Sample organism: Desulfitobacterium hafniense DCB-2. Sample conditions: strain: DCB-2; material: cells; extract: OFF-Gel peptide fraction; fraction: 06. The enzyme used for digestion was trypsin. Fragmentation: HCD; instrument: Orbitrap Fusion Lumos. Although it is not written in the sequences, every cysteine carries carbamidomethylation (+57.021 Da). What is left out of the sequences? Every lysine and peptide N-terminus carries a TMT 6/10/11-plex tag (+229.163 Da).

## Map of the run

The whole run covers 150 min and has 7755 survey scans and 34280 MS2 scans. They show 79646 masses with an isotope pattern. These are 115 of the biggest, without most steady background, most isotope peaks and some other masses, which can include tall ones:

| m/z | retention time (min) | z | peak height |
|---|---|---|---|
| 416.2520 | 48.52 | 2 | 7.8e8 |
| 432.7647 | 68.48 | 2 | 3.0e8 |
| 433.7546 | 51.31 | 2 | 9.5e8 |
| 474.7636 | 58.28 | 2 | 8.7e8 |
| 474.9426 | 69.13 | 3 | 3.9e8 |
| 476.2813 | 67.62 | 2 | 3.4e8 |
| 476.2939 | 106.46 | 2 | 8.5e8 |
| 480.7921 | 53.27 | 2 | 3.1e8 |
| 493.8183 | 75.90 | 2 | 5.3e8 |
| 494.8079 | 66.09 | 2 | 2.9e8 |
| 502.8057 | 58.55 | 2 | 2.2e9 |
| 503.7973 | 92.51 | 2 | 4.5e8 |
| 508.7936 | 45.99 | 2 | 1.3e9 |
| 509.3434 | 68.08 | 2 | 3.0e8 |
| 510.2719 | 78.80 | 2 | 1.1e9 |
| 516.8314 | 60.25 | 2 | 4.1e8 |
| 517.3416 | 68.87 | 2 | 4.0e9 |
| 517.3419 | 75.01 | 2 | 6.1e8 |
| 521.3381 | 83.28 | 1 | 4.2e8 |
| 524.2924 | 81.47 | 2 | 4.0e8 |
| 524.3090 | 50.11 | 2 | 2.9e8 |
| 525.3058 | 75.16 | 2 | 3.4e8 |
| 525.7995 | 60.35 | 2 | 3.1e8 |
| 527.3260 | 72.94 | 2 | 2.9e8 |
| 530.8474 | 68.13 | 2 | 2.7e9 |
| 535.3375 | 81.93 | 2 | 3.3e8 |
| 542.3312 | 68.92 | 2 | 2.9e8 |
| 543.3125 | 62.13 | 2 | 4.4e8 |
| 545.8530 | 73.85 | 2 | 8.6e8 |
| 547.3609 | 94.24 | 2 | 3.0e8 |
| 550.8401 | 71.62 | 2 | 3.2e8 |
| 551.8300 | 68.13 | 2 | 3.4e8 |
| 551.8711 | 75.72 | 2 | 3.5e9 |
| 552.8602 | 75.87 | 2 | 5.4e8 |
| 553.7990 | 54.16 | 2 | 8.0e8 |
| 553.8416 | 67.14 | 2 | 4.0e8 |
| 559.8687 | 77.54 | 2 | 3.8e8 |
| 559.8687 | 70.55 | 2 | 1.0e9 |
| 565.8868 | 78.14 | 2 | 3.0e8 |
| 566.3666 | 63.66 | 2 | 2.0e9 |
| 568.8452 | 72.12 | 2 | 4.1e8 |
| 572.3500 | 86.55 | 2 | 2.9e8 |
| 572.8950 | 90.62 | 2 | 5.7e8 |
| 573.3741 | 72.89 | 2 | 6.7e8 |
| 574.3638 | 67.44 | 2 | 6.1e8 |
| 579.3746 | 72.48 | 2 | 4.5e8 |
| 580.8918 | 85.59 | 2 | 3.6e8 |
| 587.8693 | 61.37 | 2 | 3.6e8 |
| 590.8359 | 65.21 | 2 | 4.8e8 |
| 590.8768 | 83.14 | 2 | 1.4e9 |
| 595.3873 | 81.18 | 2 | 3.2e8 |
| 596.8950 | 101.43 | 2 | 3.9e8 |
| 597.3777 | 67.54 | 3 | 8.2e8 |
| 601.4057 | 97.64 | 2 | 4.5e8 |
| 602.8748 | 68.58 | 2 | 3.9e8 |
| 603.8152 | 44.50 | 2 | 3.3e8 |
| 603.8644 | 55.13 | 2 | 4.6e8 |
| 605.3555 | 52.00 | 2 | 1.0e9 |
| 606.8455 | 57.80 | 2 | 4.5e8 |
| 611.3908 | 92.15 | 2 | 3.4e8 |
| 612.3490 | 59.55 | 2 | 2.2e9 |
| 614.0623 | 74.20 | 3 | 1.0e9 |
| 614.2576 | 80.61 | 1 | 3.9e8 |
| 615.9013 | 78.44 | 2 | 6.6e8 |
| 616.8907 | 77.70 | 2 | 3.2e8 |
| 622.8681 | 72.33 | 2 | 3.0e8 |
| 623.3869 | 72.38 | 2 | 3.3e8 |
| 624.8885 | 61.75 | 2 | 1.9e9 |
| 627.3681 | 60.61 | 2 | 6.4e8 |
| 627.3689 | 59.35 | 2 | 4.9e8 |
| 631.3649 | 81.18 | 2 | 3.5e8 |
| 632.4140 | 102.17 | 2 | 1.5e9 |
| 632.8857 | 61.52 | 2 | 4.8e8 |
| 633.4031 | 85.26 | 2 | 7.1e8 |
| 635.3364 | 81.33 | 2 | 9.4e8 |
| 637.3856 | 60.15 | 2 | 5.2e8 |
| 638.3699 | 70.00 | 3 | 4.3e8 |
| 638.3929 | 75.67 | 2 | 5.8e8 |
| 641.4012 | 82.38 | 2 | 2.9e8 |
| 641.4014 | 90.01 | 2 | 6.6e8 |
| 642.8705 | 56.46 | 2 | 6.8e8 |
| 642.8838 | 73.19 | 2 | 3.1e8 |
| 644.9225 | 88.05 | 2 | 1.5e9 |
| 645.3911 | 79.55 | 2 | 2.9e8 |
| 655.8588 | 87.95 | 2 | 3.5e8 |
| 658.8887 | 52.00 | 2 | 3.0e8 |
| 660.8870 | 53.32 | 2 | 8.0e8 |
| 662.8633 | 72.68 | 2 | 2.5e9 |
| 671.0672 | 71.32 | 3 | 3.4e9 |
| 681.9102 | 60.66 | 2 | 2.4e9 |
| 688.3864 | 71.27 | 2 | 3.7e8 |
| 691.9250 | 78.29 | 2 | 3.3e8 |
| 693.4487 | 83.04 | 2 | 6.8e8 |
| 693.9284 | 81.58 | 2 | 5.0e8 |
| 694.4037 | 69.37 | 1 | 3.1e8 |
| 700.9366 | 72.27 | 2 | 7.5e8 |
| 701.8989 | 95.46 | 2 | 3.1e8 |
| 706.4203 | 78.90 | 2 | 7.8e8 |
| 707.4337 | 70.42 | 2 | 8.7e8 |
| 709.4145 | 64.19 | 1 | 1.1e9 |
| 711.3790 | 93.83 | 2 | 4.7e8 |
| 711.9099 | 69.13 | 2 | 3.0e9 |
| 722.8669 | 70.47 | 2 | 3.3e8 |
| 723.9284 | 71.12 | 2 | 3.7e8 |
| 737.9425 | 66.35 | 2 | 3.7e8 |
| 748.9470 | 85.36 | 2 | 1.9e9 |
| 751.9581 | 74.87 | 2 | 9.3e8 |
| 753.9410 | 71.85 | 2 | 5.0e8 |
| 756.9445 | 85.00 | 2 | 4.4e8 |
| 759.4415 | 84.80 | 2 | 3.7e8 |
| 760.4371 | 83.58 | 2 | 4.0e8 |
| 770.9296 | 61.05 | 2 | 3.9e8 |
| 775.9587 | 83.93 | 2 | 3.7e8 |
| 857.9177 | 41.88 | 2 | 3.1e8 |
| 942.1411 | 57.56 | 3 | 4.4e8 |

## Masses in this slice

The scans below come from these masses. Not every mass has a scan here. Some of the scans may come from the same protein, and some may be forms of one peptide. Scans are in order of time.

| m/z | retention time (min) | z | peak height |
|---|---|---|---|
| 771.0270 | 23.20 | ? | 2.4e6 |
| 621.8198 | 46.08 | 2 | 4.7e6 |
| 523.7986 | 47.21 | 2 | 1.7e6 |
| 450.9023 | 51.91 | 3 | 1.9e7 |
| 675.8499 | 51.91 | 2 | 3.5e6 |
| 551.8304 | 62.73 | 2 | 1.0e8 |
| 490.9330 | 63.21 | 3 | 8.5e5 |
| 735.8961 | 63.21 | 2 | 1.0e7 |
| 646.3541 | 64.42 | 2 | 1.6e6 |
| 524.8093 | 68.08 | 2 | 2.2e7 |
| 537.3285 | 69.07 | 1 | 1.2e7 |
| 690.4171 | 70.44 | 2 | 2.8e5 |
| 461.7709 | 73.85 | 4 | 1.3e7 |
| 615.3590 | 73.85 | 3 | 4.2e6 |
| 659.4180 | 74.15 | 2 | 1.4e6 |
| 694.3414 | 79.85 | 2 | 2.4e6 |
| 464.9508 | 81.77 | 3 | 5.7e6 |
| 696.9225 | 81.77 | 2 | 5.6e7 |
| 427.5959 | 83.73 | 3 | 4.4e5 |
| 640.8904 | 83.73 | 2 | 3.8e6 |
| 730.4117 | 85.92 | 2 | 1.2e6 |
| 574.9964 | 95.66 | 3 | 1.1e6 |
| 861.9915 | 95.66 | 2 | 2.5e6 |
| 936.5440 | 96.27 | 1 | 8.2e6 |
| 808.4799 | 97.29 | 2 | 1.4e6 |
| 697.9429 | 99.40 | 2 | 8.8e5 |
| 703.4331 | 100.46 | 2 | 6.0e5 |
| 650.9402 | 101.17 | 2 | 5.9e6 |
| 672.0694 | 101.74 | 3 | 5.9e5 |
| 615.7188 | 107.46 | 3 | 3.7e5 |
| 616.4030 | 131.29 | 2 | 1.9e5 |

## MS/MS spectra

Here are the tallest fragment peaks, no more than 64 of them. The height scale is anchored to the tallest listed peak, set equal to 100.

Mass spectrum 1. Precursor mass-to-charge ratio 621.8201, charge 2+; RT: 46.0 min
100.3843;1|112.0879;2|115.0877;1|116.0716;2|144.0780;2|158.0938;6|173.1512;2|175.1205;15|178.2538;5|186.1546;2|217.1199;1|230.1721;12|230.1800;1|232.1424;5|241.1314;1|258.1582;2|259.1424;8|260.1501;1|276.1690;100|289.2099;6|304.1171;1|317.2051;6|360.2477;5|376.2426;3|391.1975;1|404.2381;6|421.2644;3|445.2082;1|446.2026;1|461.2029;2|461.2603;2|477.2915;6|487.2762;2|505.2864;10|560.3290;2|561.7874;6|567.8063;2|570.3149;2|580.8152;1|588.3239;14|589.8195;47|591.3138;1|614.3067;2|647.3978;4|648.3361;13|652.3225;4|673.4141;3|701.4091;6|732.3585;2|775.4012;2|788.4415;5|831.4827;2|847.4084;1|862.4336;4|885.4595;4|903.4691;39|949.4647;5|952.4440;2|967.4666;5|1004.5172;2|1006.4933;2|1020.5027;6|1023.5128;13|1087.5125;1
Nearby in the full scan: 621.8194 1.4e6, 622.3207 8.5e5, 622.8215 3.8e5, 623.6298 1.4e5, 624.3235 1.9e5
Candidate sequences: {"SSTM(ox)ISDTR": 0.99}
Peak identities: imm R-NH3 (112.0879) | y1-NH3 (158.0938) | y1 (175.1205) | tag ion (230.1721) | y2-H2O (258.1582) | y2-NH3 (259.1424) | y2 (276.1690) | a1 (289.2099) | int(SDT) (304.1171) | b1 (317.2051) | a2 (376.2426) | y3 (391.1975) | b2 (404.2381) | y4-NH3 (461.2029) | a3 (477.2915) | b3-H2O (487.2762) | b3 (505.2864) | b4-CH4SO (588.3239) | precursor-CH4SO++ (589.8195) | y5 (591.3138) | b4 (652.3225) | b5-CH4SO (701.4091) | y7-CH4SO (775.4012) | b6-CH4SO (788.4415) | y8-CH4SO (862.4336) | b7-CH4SO (903.4691) | b7-H2O (949.4647) | b7 (967.4666) | b8-CH4SO (1004.5172)

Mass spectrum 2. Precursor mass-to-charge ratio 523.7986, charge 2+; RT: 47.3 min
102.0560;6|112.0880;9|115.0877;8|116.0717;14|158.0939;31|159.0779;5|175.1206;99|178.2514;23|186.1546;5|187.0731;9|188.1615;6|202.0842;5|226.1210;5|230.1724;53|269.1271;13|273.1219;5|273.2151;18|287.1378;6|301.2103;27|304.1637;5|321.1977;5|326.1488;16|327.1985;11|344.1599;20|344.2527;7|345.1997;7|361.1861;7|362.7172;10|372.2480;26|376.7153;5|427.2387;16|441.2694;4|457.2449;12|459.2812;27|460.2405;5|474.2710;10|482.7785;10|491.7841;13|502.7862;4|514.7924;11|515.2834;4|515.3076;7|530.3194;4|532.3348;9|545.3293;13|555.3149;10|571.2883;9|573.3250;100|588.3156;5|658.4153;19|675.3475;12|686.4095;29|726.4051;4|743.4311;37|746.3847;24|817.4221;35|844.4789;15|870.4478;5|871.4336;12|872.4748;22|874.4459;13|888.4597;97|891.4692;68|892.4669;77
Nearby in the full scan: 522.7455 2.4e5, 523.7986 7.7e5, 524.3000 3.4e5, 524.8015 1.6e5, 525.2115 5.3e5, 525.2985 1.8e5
Candidate sequences: {"AASNLGER": 0.99}
Peak identities: imm E (102.0560) | imm R-NH3 (112.0880) | y1-NH3 (158.0939) | int(AS) (159.0779) | y1 (175.1206) | int(GE) (187.0731) | int(SN) (202.0842) | tag ion (230.1724) | int(ASN) (273.1219) | a1 (273.2151) | y2-NH3 (287.1378) | b1 (301.2103) | y2 (304.1637) | y3-NH3 (344.1599) | a2 (344.2527) | y3 (361.1861) | b2 (372.2480) | b3-H2O (441.2694) | y4-NH3 (457.2449) | b3 (459.2812) | y4 (474.2710) | precursor-H2O++ (514.7924) | precursor-NH3++ (515.2834) | a4 (545.3293) | b4-H2O (555.3149) | y5-NH3 (571.2883) | b4 (573.3250) | y5 (588.3156) | a5 (658.4153) | y6 (675.3475) | b5 (686.4095) | b6-NH3 (726.4051) | b6 (743.4311) | y7 (746.3847) | a7 (844.4789) | b7 (872.4748)

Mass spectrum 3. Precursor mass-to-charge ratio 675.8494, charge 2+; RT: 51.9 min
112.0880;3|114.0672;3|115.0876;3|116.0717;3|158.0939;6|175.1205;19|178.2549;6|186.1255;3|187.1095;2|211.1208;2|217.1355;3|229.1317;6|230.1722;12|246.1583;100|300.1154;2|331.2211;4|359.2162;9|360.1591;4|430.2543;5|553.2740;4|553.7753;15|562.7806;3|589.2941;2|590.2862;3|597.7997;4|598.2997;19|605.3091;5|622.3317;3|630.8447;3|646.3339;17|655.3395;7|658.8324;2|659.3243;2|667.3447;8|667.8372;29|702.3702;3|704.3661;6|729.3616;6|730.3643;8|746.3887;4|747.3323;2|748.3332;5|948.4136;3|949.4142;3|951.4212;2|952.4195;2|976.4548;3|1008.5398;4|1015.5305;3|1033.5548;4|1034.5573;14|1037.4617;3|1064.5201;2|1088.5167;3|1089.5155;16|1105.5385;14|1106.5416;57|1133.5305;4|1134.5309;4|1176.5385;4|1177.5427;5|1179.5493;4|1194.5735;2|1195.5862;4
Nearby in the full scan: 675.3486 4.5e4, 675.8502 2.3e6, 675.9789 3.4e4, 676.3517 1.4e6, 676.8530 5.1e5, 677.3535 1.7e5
Candidate sequences: {"EACRPFDAR": 0.98}
Peak identities: imm R-NH3 (112.0880) | y1-NH3 (158.0939) | y1 (175.1205) | y2-NH3 (229.1317) | tag ion (230.1722) | y2 (246.1583) | a1 (331.2211) | b1 (359.2162) | int(PFD) (360.1591) | b2 (430.2543) | b7++ (553.2740) | b3 (590.2862) | y5 (605.3091) | b4-NH3 (729.3616) | b4 (746.3887) | b7-NH3 (1088.5167) | b7 (1105.5385)

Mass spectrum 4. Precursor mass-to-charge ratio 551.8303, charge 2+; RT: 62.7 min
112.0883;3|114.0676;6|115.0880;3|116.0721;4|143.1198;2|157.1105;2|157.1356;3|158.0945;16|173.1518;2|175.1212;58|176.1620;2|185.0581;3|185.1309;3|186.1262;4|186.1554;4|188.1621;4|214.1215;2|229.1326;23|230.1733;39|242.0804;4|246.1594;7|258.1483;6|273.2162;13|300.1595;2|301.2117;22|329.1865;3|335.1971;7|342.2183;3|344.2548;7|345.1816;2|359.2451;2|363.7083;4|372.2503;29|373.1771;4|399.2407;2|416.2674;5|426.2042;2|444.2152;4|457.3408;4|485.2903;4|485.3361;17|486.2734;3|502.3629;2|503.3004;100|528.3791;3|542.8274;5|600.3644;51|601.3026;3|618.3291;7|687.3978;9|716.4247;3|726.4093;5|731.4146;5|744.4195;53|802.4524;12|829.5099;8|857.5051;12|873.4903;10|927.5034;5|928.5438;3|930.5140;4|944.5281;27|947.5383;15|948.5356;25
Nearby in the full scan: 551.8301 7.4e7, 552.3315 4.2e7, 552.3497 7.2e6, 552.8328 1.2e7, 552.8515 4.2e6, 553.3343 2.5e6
Candidate sequences: {"AAIDSGIAR": 0.99}
Peak identities: imm R-NH3 (112.0883) | y1-H2O (157.1105) | int(AI-CO) (157.1356) | y1-NH3 (158.0945) | y1 (175.1212) | int(AI) (185.1309) | y2-NH3 (229.1326) | tag ion (230.1733) | y2 (246.1594) | int(SGI) (258.1483) | a1 (273.2162) | int(AID) (300.1595) | b1 (301.2117) | int(SGIA) (329.1865) | y3-NH3 (342.2183) | a2 (344.2548) | y3 (359.2451) | b2 (372.2503) | int(IDSG) (373.1771) | y4-NH3 (399.2407) | y4 (416.2674) | a3 (457.3408) | y5-H2O (485.2903) | b3 (485.3361) | y5-NH3 (486.2734) | y5 (503.3004) | precursor-H2O++ (542.8274) | b4 (600.3644) | y6-NH3 (601.3026) | y6 (618.3291) | b5 (687.3978) | a6 (716.4247) | b6-H2O (726.4093) | y7 (731.4146) | b6 (744.4195) | y8 (802.4524) | a7 (829.5099) | b7 (857.5051) | b8 (928.5438)

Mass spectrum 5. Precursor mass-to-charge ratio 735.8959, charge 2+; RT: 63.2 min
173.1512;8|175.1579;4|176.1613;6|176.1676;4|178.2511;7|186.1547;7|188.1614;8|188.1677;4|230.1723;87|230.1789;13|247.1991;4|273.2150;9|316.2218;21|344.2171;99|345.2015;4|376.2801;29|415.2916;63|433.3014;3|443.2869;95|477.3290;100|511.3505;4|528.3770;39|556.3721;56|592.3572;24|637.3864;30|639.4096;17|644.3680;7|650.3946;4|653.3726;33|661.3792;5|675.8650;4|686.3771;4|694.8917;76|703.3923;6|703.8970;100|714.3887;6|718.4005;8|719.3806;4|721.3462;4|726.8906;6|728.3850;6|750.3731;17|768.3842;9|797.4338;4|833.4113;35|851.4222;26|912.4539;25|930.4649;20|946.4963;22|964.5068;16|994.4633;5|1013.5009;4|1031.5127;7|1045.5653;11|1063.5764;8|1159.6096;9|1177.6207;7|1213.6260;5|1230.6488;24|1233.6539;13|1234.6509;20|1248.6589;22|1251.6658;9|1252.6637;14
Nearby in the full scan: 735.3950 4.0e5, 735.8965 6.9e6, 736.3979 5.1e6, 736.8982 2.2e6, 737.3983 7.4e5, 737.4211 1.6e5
Candidate sequences: {"NVIM(diox)CDTK": 0.90}
Peak identities: tag ion (230.1723) | a1 (316.2218) | b1 (344.2171) | y1 (376.2801) | a2 (415.2916) | b2 (443.2869) | y2 (477.3290) | a3 (528.3770) | b3 (556.3721) | y3 (592.3572) | precursor-H2O++ (726.8906) | b6 (994.4633)

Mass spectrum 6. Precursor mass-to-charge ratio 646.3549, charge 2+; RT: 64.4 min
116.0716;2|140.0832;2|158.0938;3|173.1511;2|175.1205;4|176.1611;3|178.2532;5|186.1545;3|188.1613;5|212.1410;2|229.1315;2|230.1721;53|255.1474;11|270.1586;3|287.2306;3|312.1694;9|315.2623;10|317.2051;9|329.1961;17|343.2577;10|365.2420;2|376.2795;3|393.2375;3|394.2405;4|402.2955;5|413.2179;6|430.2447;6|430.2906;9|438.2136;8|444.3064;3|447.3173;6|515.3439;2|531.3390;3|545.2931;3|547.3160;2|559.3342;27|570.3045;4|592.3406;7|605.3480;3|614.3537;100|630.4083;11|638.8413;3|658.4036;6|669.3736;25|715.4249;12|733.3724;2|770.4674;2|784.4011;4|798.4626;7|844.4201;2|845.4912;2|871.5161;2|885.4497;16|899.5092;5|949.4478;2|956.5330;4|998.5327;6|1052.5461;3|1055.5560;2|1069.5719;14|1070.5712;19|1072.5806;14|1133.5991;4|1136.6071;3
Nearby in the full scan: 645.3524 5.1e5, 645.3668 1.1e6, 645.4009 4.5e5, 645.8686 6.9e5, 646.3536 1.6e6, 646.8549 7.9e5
Candidate sequences: {"ITDVGM(ox)TGPR": 0.99}
Peak identities: y1-NH3 (158.0938) | y1 (175.1205) | tag ion (230.1721) | y2-NH3 (255.1474) | y3-NH3 (312.1694) | a1 (315.2623) | y3 (329.1961) | b1 (343.2577) | y4-NH3 (413.2179) | y4 (430.2447) | b2 (444.3064) | a3 (531.3390) | b3 (559.3342) | y6-CH4SO (570.3045) | precursor-CH4SO++ (614.3537) | a4 (630.4083) | b4 (658.4036) | y7-CH4SO (669.3736) | b5 (715.4249) | y7 (733.3724) | y8-CH4SO (784.4011) | b6-CH4SO (798.4626) | y9-CH4SO (885.4497) | b7-CH4SO (899.5092) | y9 (949.4478) | b8-CH4SO (956.5330)

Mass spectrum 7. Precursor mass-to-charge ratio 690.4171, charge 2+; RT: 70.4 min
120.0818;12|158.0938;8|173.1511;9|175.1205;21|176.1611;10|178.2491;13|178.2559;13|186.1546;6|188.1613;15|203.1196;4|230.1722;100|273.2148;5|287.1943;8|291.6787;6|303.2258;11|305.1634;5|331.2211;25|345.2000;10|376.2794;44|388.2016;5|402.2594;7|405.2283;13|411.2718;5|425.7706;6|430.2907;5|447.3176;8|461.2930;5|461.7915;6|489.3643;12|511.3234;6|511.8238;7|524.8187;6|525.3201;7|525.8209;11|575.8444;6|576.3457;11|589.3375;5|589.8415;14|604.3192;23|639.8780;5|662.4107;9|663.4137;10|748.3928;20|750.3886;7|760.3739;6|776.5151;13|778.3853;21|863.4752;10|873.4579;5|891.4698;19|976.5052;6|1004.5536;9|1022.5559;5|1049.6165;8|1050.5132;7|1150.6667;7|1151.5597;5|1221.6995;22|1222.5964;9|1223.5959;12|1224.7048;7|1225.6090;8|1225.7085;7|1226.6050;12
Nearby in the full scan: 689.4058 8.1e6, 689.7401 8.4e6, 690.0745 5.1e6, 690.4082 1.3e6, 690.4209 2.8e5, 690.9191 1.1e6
Candidate sequences: {"TASDSSLIK": 0.99}
Peak identities: tag ion (230.1722) | a1 (303.2258) | b1 (331.2211) | y1 (376.2794) | b2 (402.2594) | a3 (461.2930) | y2 (489.3643) | b4 (604.3192) | a6 (750.3886) | b6-H2O (760.3739) | y5 (776.5151) | b6 (778.3853) | a7 (863.4752) | b7-H2O (873.4579) | b7 (891.4698) | b8 (1004.5536) | y8 (1049.6165)

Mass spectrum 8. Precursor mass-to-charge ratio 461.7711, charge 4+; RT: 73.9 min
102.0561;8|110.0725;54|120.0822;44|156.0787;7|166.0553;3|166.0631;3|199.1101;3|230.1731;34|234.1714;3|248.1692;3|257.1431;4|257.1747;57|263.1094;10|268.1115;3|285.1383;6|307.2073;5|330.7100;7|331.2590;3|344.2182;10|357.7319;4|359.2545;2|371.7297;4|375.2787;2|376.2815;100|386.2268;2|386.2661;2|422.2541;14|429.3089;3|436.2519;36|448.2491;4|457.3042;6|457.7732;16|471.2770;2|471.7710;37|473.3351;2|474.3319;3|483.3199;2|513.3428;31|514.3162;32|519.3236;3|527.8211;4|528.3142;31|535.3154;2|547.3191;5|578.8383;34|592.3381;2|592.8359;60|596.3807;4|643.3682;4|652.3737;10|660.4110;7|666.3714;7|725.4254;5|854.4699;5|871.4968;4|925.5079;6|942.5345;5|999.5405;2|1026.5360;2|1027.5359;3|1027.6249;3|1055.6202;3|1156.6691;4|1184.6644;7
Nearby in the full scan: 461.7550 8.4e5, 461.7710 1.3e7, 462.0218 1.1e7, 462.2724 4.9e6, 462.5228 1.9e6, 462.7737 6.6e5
Candidate sequences: {"NLREEALEFHK": 0.99}
Peak identities: imm E (102.0561) | imm H (110.0725) | imm F (120.0822) | tag ion (230.1731) | int(FH-CO) (257.1431) | y2++ (257.1747) | int(FH) (285.1383) | b3++ (307.2073) | y3++ (330.7100) | b1 (344.2182) | y1-NH3 (359.2545) | b4++ (371.7297) | y1 (376.2815) | y4-H2O++ (386.2268) | a2 (429.3089) | b5++ (436.2519) | b2 (457.3042) | b6++ (471.7710) | y2 (513.3428) | b7++ (528.3142) | b8++ (592.8359) | b3-NH3 (596.3807) | y3 (660.4110) | b9++ (666.3714) | b4-NH3 (725.4254) | b5-NH3 (854.4699) | b5 (871.4968) | b6-NH3 (925.5079) | b6 (942.5345) | a7 (1027.6249) | b7 (1055.6202) | a8 (1156.6691) | b8 (1184.6644)

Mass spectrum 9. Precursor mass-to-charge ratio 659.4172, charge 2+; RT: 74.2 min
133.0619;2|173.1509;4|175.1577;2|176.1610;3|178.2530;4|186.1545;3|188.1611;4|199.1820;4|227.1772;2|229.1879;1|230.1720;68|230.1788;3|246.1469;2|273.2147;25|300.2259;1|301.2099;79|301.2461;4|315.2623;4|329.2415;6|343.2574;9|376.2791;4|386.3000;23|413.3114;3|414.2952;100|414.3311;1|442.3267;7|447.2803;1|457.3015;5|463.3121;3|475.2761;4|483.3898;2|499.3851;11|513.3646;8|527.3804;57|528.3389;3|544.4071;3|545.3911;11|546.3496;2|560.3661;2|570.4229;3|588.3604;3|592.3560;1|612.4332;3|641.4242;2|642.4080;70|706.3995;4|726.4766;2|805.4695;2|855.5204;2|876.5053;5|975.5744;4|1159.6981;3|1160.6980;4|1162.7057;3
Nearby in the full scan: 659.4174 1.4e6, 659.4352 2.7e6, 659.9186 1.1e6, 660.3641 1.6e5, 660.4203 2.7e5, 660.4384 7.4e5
Candidate sequences: {"LVAVNESK": 0.90}
Peak identities: tag ion (230.1720) | a1 (315.2623) | b1 (343.2574) | y1 (376.2791) | a2 (414.3311) | b2 (442.3267) | y2 (463.3121) | b3 (513.3646) | y3 (592.3560) | b4 (612.4332) | y4 (706.3995) | b5 (726.4766) | y5 (805.4695) | b6 (855.5204) | y6 (876.5053) | y7 (975.5744)

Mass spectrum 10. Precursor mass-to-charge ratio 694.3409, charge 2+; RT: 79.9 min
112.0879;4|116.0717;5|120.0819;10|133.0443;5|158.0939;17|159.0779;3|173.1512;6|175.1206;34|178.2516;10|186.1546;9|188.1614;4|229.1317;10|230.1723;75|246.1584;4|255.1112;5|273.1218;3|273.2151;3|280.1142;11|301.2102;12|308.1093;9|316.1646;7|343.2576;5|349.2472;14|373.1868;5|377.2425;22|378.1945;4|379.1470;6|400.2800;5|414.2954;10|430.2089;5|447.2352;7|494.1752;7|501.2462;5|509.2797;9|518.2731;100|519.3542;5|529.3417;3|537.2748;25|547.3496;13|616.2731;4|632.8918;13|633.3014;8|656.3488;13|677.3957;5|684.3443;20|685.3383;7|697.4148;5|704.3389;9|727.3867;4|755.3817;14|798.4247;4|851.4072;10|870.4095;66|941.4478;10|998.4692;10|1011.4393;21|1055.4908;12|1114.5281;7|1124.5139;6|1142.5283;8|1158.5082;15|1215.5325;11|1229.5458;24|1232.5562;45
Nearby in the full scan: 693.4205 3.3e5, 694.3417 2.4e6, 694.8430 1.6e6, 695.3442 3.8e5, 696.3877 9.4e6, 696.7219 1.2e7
Candidate sequences: {"FCFADAGGSAR": 0.99}
Peak identities: imm R-NH3 (112.0879) | imm F (120.0819) | imm C(cam) (133.0443) | y1-NH3 (158.0939) | int(SA) (159.0779) | y1 (175.1206) | y2-NH3 (229.1317) | tag ion (230.1723) | y2 (246.1584) | int(AGGS) (273.1218) | int(CF-CO) (280.1142) | int(CF) (308.1093) | y3-NH3 (316.1646) | a1 (349.2472) | y4-NH3 (373.1868) | b1 (377.2425) | int(CFA) (379.1470) | y5-NH3 (430.2089) | y5 (447.2352) | int(CFAD) (494.1752) | y6-NH3 (501.2462) | a2 (509.2797) | y6 (518.2731) | b2 (537.2748) | y7-NH3 (616.2731) | y7 (633.3014) | a3 (656.3488) | b3 (684.3443) | precursor-H2O++ (685.3383) | y8 (704.3389) | a4 (727.3867) | b4 (755.3817) | y9 (851.4072) | b5 (870.4095) | b6 (941.4478) | b7 (998.4692) | y10 (1011.4393) | b8 (1055.4908) | a9 (1114.5281) | b9-H2O (1124.5139) | b9 (1142.5283)

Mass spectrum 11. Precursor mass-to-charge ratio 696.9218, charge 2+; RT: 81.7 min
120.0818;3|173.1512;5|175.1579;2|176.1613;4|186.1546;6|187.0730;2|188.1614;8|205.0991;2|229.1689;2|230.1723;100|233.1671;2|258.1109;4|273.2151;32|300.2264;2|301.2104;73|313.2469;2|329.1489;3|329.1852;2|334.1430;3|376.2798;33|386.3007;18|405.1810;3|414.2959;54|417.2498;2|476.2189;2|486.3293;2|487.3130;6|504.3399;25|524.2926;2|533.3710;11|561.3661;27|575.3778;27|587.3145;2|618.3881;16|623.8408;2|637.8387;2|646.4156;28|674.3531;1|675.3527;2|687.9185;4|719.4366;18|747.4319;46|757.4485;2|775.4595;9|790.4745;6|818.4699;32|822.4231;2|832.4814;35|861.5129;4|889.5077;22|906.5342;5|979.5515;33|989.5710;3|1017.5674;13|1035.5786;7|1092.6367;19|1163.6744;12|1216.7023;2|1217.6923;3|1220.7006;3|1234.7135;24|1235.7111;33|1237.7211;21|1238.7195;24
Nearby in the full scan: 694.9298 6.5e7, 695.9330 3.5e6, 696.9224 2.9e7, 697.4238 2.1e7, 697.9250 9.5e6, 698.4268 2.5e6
Candidate sequences: {"ALFGEAAQK": 0.99}
Peak identities: imm F (120.0818) | int(GE) (187.0730) | int(FG) (205.0991) | tag ion (230.1723) | int(GEA) (258.1109) | a1 (273.2151) | b1 (301.2104) | int(GEAA) (329.1489) | int(FGE) (334.1430) | y1 (376.2798) | a2 (386.3007) | int(FGEA) (405.1810) | b2 (414.2959) | y2-H2O (486.3293) | y2-NH3 (487.3130) | y2 (504.3399) | a3 (533.3710) | b3 (561.3661) | y3 (575.3778) | b4 (618.3881) | y4 (646.4156) | precursor-H2O++ (687.9185) | a5 (719.4366) | b5 (747.4319) | y5-H2O (757.4485) | y5 (775.4595) | a6 (790.4745) | b6 (818.4699) | y6 (832.4814) | a7 (861.5129) | b7 (889.5077) | y7 (979.5515) | a8 (989.5710) | b8 (1017.5674) | y8 (1092.6367)

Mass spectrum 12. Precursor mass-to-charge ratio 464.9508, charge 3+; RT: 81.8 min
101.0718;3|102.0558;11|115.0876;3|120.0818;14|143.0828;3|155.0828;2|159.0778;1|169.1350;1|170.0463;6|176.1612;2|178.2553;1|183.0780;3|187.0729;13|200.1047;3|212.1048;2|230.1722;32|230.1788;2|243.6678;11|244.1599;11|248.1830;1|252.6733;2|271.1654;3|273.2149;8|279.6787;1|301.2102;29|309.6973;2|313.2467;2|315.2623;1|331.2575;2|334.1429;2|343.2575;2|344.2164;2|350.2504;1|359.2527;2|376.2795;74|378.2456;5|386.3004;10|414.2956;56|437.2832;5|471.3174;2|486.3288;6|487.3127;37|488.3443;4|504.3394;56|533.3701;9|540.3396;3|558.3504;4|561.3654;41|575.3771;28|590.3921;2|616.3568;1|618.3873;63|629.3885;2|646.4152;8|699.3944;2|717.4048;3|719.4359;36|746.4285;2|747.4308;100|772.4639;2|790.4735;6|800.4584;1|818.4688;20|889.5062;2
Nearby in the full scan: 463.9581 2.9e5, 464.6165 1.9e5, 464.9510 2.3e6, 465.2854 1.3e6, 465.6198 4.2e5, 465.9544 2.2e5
The same neutral mass as scan 11, in a different charge state and at about the same time. Recurring here: scan 11's b4, b5, b6, b7, y1, y2, y3 and y4.
Candidate sequences: {"ALFGEAAQK": 0.99}
Peak identities: imm Q (101.0718) | imm E (102.0558) | int(AA-CO) (115.0876) | imm F (120.0818) | int(AA) (143.0828) | int(GE-CO) (159.0778) | int(GE) (187.0729) | int(AQ) (200.1047) | tag ion (230.1722) | y2-NH3++ (244.1599) | y2++ (252.6733) | a1 (273.2149) | y3-NH3++ (279.6787) | b1 (301.2102) | int(FGE) (334.1429) | y1-NH3 (359.2527) | y1 (376.2795) | a2 (386.3004) | b2 (414.2956) | y2-H2O (486.3288) | y2-NH3 (487.3127) | y2 (504.3394) | a3 (533.3701) | y3-NH3 (558.3504) | b3 (561.3654) | y3 (575.3771) | a4 (590.3921) | b4 (618.3873) | y4-NH3 (629.3885) | y4 (646.4152) | a5 (719.4359) | b5 (747.4308) | a6 (790.4735) | b6-H2O (800.4584) | b6 (818.4688) | b7 (889.5062)

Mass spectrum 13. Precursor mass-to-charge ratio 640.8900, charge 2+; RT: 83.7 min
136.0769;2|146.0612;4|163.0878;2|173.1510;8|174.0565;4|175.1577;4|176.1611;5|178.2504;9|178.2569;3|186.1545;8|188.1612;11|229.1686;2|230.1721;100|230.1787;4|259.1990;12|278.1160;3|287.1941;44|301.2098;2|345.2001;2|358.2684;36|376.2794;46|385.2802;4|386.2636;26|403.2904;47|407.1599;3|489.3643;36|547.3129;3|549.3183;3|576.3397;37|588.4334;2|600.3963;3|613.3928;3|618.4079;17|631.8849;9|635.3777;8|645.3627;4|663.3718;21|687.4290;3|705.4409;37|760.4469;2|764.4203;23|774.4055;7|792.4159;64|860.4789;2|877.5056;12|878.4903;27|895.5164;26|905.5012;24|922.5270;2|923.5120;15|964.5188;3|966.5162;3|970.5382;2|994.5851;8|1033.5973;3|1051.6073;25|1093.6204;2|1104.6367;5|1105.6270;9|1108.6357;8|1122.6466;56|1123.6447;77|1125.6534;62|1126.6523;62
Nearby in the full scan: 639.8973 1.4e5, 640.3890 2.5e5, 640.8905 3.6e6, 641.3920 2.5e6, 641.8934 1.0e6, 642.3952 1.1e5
Candidate sequences: {"GVW(kyn)SELK": 0.90}
Peak identities: tag ion (230.1721) | a1 (259.1990) | int(W(kyn)S) (278.1160) | b1 (287.1941) | a2 (358.2684) | y1 (376.2794) | b2 (386.2636) | int(W(kyn)SE) (407.1599) | y2 (489.3643) | b3 (576.3397) | y3-H2O (600.3963) | y3 (618.4079) | precursor-H2O++ (631.8849) | a4 (635.3777) | b4-H2O (645.3627) | b4 (663.3718) | y4-H2O (687.4290) | y4 (705.4409) | a5 (764.4203) | b5-H2O (774.4055) | b5 (792.4159) | y5-H2O (877.5056) | y5-NH3 (878.4903) | y5 (895.5164) | b6 (905.5012) | y6 (994.5851)

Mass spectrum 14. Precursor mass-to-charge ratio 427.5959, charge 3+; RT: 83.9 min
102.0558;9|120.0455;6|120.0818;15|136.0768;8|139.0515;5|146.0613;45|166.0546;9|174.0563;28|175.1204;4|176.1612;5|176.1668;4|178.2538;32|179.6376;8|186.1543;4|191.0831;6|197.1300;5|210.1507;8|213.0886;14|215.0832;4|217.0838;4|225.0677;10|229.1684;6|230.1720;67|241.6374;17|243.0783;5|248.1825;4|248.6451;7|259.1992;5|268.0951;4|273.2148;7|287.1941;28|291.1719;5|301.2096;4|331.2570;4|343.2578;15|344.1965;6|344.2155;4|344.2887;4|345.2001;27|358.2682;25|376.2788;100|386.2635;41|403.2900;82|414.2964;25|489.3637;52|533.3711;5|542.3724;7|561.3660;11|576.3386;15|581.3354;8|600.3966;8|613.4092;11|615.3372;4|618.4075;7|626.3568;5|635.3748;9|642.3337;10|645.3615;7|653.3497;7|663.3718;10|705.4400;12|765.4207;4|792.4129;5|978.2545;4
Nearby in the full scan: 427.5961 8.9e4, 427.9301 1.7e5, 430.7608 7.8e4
The same neutral mass as scan 13, in a different charge state and at about the same time. The peaks in common include that scan's b2, b3, b4, b5, y1, y2, y3 and y4.
Candidate sequences: {"GVW(kyn)SELK": 0.90}
Peak identities: imm E (102.0558) | tag ion (230.1720) | a1 (259.1992) | b1 (287.1941) | y4-H2O++ (344.2155) | a2 (358.2682) | y1 (376.2788) | b2 (386.2635) | y2 (489.3637) | b3 (576.3386) | y3-H2O (600.3966) | y3 (618.4075) | a4 (635.3748) | b4-H2O (645.3615) | b4 (663.3718) | y4 (705.4400) | b5 (792.4129)

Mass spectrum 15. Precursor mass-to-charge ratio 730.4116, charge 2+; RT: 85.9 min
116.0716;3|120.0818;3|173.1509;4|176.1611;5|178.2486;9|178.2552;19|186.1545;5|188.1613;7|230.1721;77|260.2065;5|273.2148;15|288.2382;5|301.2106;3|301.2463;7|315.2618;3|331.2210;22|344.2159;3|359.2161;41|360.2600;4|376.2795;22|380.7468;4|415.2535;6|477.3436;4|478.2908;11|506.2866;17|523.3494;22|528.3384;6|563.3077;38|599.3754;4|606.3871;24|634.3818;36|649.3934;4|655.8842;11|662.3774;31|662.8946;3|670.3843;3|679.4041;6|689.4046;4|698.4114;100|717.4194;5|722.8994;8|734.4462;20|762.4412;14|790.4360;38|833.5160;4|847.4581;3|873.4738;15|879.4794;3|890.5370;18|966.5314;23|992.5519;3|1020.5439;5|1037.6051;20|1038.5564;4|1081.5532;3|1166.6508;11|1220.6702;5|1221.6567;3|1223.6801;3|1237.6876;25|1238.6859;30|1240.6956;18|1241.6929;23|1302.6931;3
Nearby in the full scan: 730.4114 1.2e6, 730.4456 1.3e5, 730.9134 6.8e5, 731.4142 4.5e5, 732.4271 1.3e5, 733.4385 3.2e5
Candidate sequences: {"EFGVQM(ox)FK": 0.99}
Peak identities: imm F (120.0818) | tag ion (230.1721) | a1 (331.2210) | b1 (359.2161) | y1 (376.2795) | a2 (478.2908) | b2 (506.2866) | y2 (523.3494) | b3 (563.3077) | y3-CH4SO (606.3871) | a4 (634.3818) | b4 (662.3774) | y3 (670.3843) | precursor-CH4SO++ (698.4114) | y4-CH4SO (734.4462) | a5 (762.4412) | b5 (790.4360) | y5-CH4SO (833.5160) | b6-CH4SO (873.4738) | y6-CH4SO (890.5370) | b7-CH4SO (1020.5439) | y7-CH4SO (1037.6051)

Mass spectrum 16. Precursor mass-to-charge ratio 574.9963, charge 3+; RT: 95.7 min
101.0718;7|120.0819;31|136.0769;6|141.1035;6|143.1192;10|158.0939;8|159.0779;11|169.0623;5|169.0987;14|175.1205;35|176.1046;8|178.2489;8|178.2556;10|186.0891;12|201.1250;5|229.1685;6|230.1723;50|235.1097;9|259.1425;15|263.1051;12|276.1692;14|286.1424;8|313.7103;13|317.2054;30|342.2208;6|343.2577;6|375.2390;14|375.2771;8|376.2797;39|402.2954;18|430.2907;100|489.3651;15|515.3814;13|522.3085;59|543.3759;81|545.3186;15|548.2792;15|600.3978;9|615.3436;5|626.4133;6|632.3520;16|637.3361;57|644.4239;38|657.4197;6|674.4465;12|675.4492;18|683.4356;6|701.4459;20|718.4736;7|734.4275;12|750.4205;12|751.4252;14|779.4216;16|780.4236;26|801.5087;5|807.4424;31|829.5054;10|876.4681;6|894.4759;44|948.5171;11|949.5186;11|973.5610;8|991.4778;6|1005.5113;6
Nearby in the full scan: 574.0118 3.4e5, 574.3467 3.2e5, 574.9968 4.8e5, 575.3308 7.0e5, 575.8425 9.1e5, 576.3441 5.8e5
Candidate sequences: {"SLITGQSGIDFVTR": 0.99}
Peak identities: imm Q (101.0718) | imm F (120.0819) | y1-NH3 (158.0939) | int(TG) (159.0779) | y1 (175.1205) | int(GQ) (186.0891) | int(VT) (201.1250) | tag ion (230.1723) | int(DF-CO) (235.1097) | y2-NH3 (259.1425) | int(DF) (263.1051) | y2 (276.1692) | int(GID) (286.1424) | b1 (317.2054) | y3 (375.2390) | a2 (402.2954) | b2 (430.2907) | a3 (515.3814) | y4 (522.3085) | b3 (543.3759) | b4-H2O (626.4133) | y5 (637.3361) | b4 (644.4239) | b5-H2O (683.4356) | b5 (701.4459) | y6 (750.4205) | a6 (801.5087) | y7 (807.4424) | b6 (829.5054) | y8-H2O (876.4681) | y8 (894.4759) | b8 (973.5610) | y9-NH3 (1005.5113)

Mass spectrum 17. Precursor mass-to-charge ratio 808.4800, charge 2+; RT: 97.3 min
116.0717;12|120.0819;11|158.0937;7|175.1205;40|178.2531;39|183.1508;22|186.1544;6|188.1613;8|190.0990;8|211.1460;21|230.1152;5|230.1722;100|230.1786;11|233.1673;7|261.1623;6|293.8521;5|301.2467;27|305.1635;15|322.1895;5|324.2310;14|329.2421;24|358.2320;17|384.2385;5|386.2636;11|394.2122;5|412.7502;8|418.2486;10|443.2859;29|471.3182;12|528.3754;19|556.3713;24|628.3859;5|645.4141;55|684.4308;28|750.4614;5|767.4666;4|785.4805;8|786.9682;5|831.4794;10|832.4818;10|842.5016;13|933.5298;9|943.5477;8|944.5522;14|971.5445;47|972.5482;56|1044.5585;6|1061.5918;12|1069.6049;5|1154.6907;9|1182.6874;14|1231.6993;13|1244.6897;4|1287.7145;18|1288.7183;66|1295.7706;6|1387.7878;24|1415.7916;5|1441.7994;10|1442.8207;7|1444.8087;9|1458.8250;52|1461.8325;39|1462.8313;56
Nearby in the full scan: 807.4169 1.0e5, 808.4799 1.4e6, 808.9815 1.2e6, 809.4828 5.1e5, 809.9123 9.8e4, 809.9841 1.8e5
Candidate sequences: {"VGGIQTGEPILFR": 0.99}
Peak identities: imm F (120.0819) | y1-NH3 (158.0937) | y1 (175.1205) | tag ion (230.1722) | a1 (301.2467) | y2-NH3 (305.1635) | y2 (322.1895) | int(PIL) (324.2310) | b1 (329.2421) | b2 (386.2636) | y3-NH3 (418.2486) | b3 (443.2859) | a4 (528.3754) | b4 (556.3713) | y5-NH3 (628.3859) | y5 (645.4141) | b5 (684.4308) | b6-H2O (767.4666) | b6 (785.4805) | y7 (831.4794) | y7 M+1 (832.4818) | b7 (842.5016) | a8 (943.5477) | b8 (971.5445) | b8 M+1 (972.5482) | y12 (1287.7145)

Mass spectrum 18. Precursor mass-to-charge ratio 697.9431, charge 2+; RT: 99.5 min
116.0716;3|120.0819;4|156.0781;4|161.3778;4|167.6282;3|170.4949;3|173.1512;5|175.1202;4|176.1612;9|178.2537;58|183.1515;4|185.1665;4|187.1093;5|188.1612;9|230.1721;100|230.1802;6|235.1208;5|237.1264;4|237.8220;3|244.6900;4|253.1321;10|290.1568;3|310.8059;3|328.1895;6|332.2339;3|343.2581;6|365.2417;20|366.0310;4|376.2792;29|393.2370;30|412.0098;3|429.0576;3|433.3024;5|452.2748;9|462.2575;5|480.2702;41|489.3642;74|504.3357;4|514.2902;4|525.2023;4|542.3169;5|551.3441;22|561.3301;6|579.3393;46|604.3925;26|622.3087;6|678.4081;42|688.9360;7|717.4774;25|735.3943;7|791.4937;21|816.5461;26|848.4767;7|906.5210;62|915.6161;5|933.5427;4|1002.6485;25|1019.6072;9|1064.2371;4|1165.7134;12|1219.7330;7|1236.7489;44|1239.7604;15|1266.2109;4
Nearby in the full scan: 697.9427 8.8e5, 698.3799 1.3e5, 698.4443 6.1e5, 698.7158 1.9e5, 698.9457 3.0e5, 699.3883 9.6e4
Candidate sequences: {"YSVVLDLK": 0.99}
Peak identities: int(SV) (187.1093) | tag ion (230.1721) | int(VLD) (328.1895) | a1 (365.2417) | y1 (376.2792) | b1 (393.2370) | a2 (452.2748) | b2-H2O (462.2575) | b2 (480.2702) | y2 (489.3642) | a3 (551.3441) | b3-H2O (561.3301) | b3 (579.3393) | y3 (604.3925) | b4 (678.4081) | precursor-H2O++ (688.9360) | y4 (717.4774) | b5 (791.4937) | y5 (816.5461) | b6 (906.5210) | y6 (915.6161) | y7 (1002.6485) | b7 (1019.6072)

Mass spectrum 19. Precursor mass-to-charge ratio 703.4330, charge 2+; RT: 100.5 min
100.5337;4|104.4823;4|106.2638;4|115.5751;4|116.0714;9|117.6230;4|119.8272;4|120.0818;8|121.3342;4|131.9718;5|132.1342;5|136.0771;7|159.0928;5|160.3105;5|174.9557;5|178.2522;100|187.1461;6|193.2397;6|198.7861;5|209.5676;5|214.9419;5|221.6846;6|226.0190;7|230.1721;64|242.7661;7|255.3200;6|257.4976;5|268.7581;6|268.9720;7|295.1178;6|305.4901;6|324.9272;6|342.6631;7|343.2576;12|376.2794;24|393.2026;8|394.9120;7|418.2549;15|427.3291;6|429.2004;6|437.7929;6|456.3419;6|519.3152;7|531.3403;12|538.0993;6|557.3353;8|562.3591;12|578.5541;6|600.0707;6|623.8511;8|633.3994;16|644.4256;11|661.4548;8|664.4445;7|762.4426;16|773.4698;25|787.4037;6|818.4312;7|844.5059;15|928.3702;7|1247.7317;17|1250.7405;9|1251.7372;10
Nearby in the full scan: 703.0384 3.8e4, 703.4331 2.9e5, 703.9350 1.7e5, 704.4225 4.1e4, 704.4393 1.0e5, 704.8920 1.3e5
Candidate sequences: {"TSLLEAWK": 0.99}
Peak identities: imm W (159.0928) | tag ion (230.1721) | y1 (376.2794) | b2 (418.2549) | b3 (531.3403) | y2 (562.3591) | y3 (633.3994) | b4 (644.4256) | y4 (762.4426) | b5 (773.4698) | b6 (844.5059)

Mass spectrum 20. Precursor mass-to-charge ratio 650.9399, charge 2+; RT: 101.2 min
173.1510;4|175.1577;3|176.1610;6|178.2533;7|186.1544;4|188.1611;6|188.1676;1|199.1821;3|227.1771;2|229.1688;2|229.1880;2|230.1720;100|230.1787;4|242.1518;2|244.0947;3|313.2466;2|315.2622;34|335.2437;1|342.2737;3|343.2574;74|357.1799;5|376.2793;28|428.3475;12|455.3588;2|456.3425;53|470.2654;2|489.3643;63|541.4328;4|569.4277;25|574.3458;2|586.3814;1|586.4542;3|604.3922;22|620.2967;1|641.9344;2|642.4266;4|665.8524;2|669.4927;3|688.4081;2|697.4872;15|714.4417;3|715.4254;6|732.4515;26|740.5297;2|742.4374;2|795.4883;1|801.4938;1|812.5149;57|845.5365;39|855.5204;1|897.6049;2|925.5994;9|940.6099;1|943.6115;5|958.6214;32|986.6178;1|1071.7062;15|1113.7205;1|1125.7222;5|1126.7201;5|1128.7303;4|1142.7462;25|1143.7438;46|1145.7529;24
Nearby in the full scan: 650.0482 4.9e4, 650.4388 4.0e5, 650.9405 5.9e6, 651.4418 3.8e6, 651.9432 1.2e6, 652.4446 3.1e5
Candidate sequences: {"LILQDLK": 0.99}
Peak identities: int(IL-CO) (199.1821) | int(IL) (227.1771) | tag ion (230.1720) | int(LQ) (242.1518) | int(QD) (244.0947) | a1 (315.2622) | b1 (343.2574) | int(LQD) (357.1799) | y1 (376.2793) | a2 (428.3475) | b2 (456.3425) | int(ILQD) (470.2654) | y2 (489.3643) | a3 (541.4328) | b3 (569.4277) | y3-H2O (586.3814) | y3 (604.3922) | precursor-H2O++ (641.9344) | precursor-NH3++ (642.4266) | a4 (669.4927) | b4 (697.4872) | y4-H2O (714.4417) | y4-NH3 (715.4254) | y4 (732.4515) | b5-NH3 (795.4883) | b5 (812.5149) | y5 (845.5365) | a6 (897.6049) | b6 (925.5994) | y6-H2O (940.6099) | y6 (958.6214)

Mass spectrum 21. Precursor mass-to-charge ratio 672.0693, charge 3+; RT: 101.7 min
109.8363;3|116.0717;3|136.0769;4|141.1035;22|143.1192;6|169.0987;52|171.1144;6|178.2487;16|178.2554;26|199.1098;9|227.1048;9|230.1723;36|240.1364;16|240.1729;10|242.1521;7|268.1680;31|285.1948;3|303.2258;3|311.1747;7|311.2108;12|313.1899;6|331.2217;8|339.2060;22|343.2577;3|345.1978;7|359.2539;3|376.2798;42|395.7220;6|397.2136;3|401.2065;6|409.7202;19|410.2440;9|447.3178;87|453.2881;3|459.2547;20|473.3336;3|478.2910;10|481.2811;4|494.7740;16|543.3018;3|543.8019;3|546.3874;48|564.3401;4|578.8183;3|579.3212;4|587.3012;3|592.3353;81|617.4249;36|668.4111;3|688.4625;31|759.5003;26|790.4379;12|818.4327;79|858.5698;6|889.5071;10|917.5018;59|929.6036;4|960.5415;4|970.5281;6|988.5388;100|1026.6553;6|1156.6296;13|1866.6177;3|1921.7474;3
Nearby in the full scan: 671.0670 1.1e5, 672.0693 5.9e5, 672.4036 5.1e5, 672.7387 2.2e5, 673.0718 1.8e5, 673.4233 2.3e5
Candidate sequences: {"TFNPEVAPAVAAAVAK": 0.99}
Peak identities: int(AP-CO) (141.1035) | int(VA-CO) (143.1192) | int(AP) (169.0987) | int(VA) (171.1144) | int(PE-CO) (199.1098) | int(PE) (227.1048) | tag ion (230.1723) | int(APA) (240.1364) | int(AVA) (242.1521) | int(VAP) (268.1680) | a1 (303.2258) | int(AVAA) (313.1899) | b1 (331.2217) | int(VAPA) (339.2060) | y1-NH3 (359.2539) | y1 (376.2798) | int(PEVA) (397.2136) | int(PAVAA) (410.2440) | y2 (447.3178) | b2 (478.2910) | int(PAVAAA) (481.2811) | y3 (546.3874) | a3 (564.3401) | b3 (592.3353) | y4 (617.4249) | y5 (688.4625) | y6 (759.5003) | a5 (790.4379) | b5 (818.4327) | y7 (858.5698) | a6 (889.5071) | b6 (917.5018) | y8 (929.6036) | a7 (960.5415) | b7-H2O (970.5281) | b7 (988.5388) | y9 (1026.6553) | b9 (1156.6296)

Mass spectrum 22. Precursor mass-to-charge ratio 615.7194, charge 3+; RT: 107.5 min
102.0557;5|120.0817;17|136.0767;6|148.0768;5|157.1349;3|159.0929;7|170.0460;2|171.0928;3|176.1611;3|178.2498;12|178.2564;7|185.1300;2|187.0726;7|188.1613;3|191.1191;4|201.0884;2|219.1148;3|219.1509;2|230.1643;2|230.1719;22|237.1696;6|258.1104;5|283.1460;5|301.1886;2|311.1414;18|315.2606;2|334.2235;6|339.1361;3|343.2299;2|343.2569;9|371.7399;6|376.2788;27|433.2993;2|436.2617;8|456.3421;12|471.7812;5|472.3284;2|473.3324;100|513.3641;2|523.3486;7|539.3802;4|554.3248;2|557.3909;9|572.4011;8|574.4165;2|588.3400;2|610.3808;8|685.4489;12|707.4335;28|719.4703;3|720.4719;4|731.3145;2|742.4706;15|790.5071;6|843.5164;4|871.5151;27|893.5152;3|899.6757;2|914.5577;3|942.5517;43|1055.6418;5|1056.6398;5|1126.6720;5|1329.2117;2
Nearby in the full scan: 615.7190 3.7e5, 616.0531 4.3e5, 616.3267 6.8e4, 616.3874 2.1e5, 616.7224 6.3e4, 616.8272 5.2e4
Candidate sequences: {"ILTQGEAIAFVPK": 0.99}
Peak identities: imm E (102.0557) | imm F (120.0817) | int(AI-CO) (157.1349) | int(AI) (185.1300) | int(GE) (187.0726) | int(AF-CO) (191.1191) | int(EA) (201.0884) | int(AF) (219.1148) | tag ion (230.1719) | y2++ (237.1696) | int(GEA) (258.1104) | a1 (315.2606) | b1 (343.2569) | y1 (376.2788) | b2 (456.3421) | y2 (473.3324) | b3-H2O (539.3802) | b3 (557.3909) | y3 (572.4011) | b4 (685.4489) | y4 (719.4703) | b5 (742.4706) | y5 (790.5071) | a6 (843.5164) | b6 (871.5151) | a7 (914.5577) | b7 (942.5517) | b8 (1055.6418) | b8 M+1 (1056.6398) | b9 (1126.6720)

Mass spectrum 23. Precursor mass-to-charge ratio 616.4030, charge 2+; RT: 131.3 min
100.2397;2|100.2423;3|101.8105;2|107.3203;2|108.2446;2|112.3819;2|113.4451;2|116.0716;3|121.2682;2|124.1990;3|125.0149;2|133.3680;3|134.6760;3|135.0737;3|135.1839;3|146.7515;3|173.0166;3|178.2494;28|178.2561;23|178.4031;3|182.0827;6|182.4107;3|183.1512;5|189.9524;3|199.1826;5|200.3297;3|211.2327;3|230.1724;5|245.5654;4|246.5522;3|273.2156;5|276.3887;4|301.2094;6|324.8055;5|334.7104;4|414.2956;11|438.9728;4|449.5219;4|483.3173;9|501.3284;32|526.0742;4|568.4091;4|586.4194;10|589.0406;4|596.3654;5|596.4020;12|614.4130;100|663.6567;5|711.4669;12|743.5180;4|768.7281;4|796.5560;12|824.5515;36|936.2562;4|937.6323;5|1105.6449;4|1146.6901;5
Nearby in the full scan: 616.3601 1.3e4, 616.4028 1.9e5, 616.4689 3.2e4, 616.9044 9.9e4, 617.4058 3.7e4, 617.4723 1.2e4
Candidate sequences: {"ALSLPILLY": 0.99}
Peak identities: y1 (182.0827) | tag ion (230.1724) | a1 (273.2156) | b1 (301.2094) | b2 (414.2956) | b3-H2O (483.3173) | b3 (501.3284) | a4 (586.4194) | b4-H2O (596.4020) | b4 (614.4130) | b5 (711.4669) | a6 (796.5560) | b6 (824.5515) | b7 (937.6323)

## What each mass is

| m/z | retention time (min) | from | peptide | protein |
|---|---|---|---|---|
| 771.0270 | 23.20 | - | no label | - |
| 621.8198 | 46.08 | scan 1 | SSTM(ox)ISDTR | Radical SAM domain protein (B8G0A3) |
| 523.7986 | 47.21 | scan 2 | AASNLGER | inorganic diphosphatase (B8FP42) |
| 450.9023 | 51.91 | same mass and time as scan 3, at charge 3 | EACRPFDAR | 3-oxoacyl-[acyl-carrier-protein] synthase 2 (B8FRS0) |
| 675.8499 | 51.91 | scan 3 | EACRPFDAR | 3-oxoacyl-[acyl-carrier-protein] synthase 2 (B8FRS0) |
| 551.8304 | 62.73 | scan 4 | AAIDSGIAR | Malate dehydrogenase (Oxaloacetate-decarboxylating) (NADP(+)) (B8G047) |
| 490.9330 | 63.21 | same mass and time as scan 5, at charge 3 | NVIM(diox)CDTK | Malate dehydrogenase (Oxaloacetate-decarboxylating) (NADP(+)) (B8G047) |
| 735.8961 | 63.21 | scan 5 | NVIM(diox)CDTK | Malate dehydrogenase (Oxaloacetate-decarboxylating) (NADP(+)) (B8G047) |
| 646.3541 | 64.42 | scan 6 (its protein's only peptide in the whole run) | ITDVGM(ox)TGPR | Metallophosphoesterase (B8G064) (rests on one peptide) |
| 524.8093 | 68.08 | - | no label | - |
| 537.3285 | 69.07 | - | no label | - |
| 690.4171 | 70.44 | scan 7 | TASDSSLIK | DUF3828 domain-containing protein (B8G253) |
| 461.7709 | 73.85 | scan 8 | NLREEALEFHK | Malate dehydrogenase (Oxaloacetate-decarboxylating) (NADP(+)) (B8G047) |
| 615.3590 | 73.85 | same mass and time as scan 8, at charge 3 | NLREEALEFHK | Malate dehydrogenase (Oxaloacetate-decarboxylating) (NADP(+)) (B8G047) |
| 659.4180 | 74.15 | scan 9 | LVAVNESK | Transcriptional regulator, LysR family (B8G0G9) |
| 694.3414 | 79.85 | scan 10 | FCFADAGGSAR | Radical SAM domain protein (B8G0A3) |
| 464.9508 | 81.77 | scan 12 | ALFGEAAQK | 3-oxoacyl-[acyl-carrier-protein] synthase 2 (B8FRS0) |
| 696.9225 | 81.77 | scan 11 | ALFGEAAQK | 3-oxoacyl-[acyl-carrier-protein] synthase 2 (B8FRS0) |
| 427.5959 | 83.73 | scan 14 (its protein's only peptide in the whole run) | GVW(kyn)SELK | secE (rests on one peptide) |
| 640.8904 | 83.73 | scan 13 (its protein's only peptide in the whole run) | GVW(kyn)SELK | secE (rests on one peptide) |
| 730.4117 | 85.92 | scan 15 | EFGVQM(ox)FK | inorganic diphosphatase (B8FP42) |
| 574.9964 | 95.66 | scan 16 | SLITGQSGIDFVTR | 3-oxoacyl-[acyl-carrier-protein] synthase 2 (B8FRS0) |
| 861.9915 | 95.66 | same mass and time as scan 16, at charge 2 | SLITGQSGIDFVTR | 3-oxoacyl-[acyl-carrier-protein] synthase 2 (B8FRS0) |
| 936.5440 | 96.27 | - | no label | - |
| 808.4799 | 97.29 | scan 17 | VGGIQTGEPILFR | inorganic diphosphatase (B8FP42) |
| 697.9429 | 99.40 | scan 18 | YSVVLDLK | DUF3828 domain-containing protein (B8G253) |
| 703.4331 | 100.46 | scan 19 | TSLLEAWK | inorganic diphosphatase (B8FP42) |
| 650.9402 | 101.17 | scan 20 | LILQDLK | Uroporphyrinogen-III decarboxylase-like protein (B8FZX4) |
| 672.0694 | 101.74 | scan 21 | TFNPEVAPAVAAAVAK | Malate dehydrogenase (Oxaloacetate-decarboxylating) (NADP(+)) (B8G047) |
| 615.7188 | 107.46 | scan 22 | ILTQGEAIAFVPK | Transcriptional regulator, LysR family (B8G0G9) |
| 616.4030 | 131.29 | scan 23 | ALSLPILLY | Transcriptional regulator, LysR family (B8G0G9) |

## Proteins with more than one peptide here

- Scans 1 and 10: 2 peptides of Radical SAM domain protein (Dhaf_3141, B8G0A3). These scans cover residues 2-10 and 108-118 of its 441 residues.
- Scans 2, 15, 17 and 19: 4 peptides of inorganic diphosphatase (Dhaf_1515, B8FP42). These scans cover residues 85-92, 335-347 and 414-429 of its 544 residues.
- Scans 3, 11, 12 and 16: 3 peptides of 3-oxoacyl-[acyl-carrier-protein] synthase 2 (Dhaf_3814, B8FRS0). These scans cover residues 27-40, 218-226 and 321-329 of its 412 residues.
- Scans 4, 5, 8 and 21: 4 peptides of Malate dehydrogenase (Oxaloacetate-decarboxylating) (NADP(+)) (Dhaf_3085, B8G047). These scans cover residues 6-16, 216-223 and 373-397 of its 418 residues.
- Scans 7 and 18: 2 peptides of DUF3828 domain-containing protein (Dhaf_1315, B8G253). These scans cover residues 124-132 and 150-157 of its 183 residues.
- Scans 9, 22 and 23: 3 peptides of Transcriptional regulator, LysR family (Dhaf_4911, B8G0G9). These scans cover residues 9-16, 189-197 and 232-244 of its 303 residues.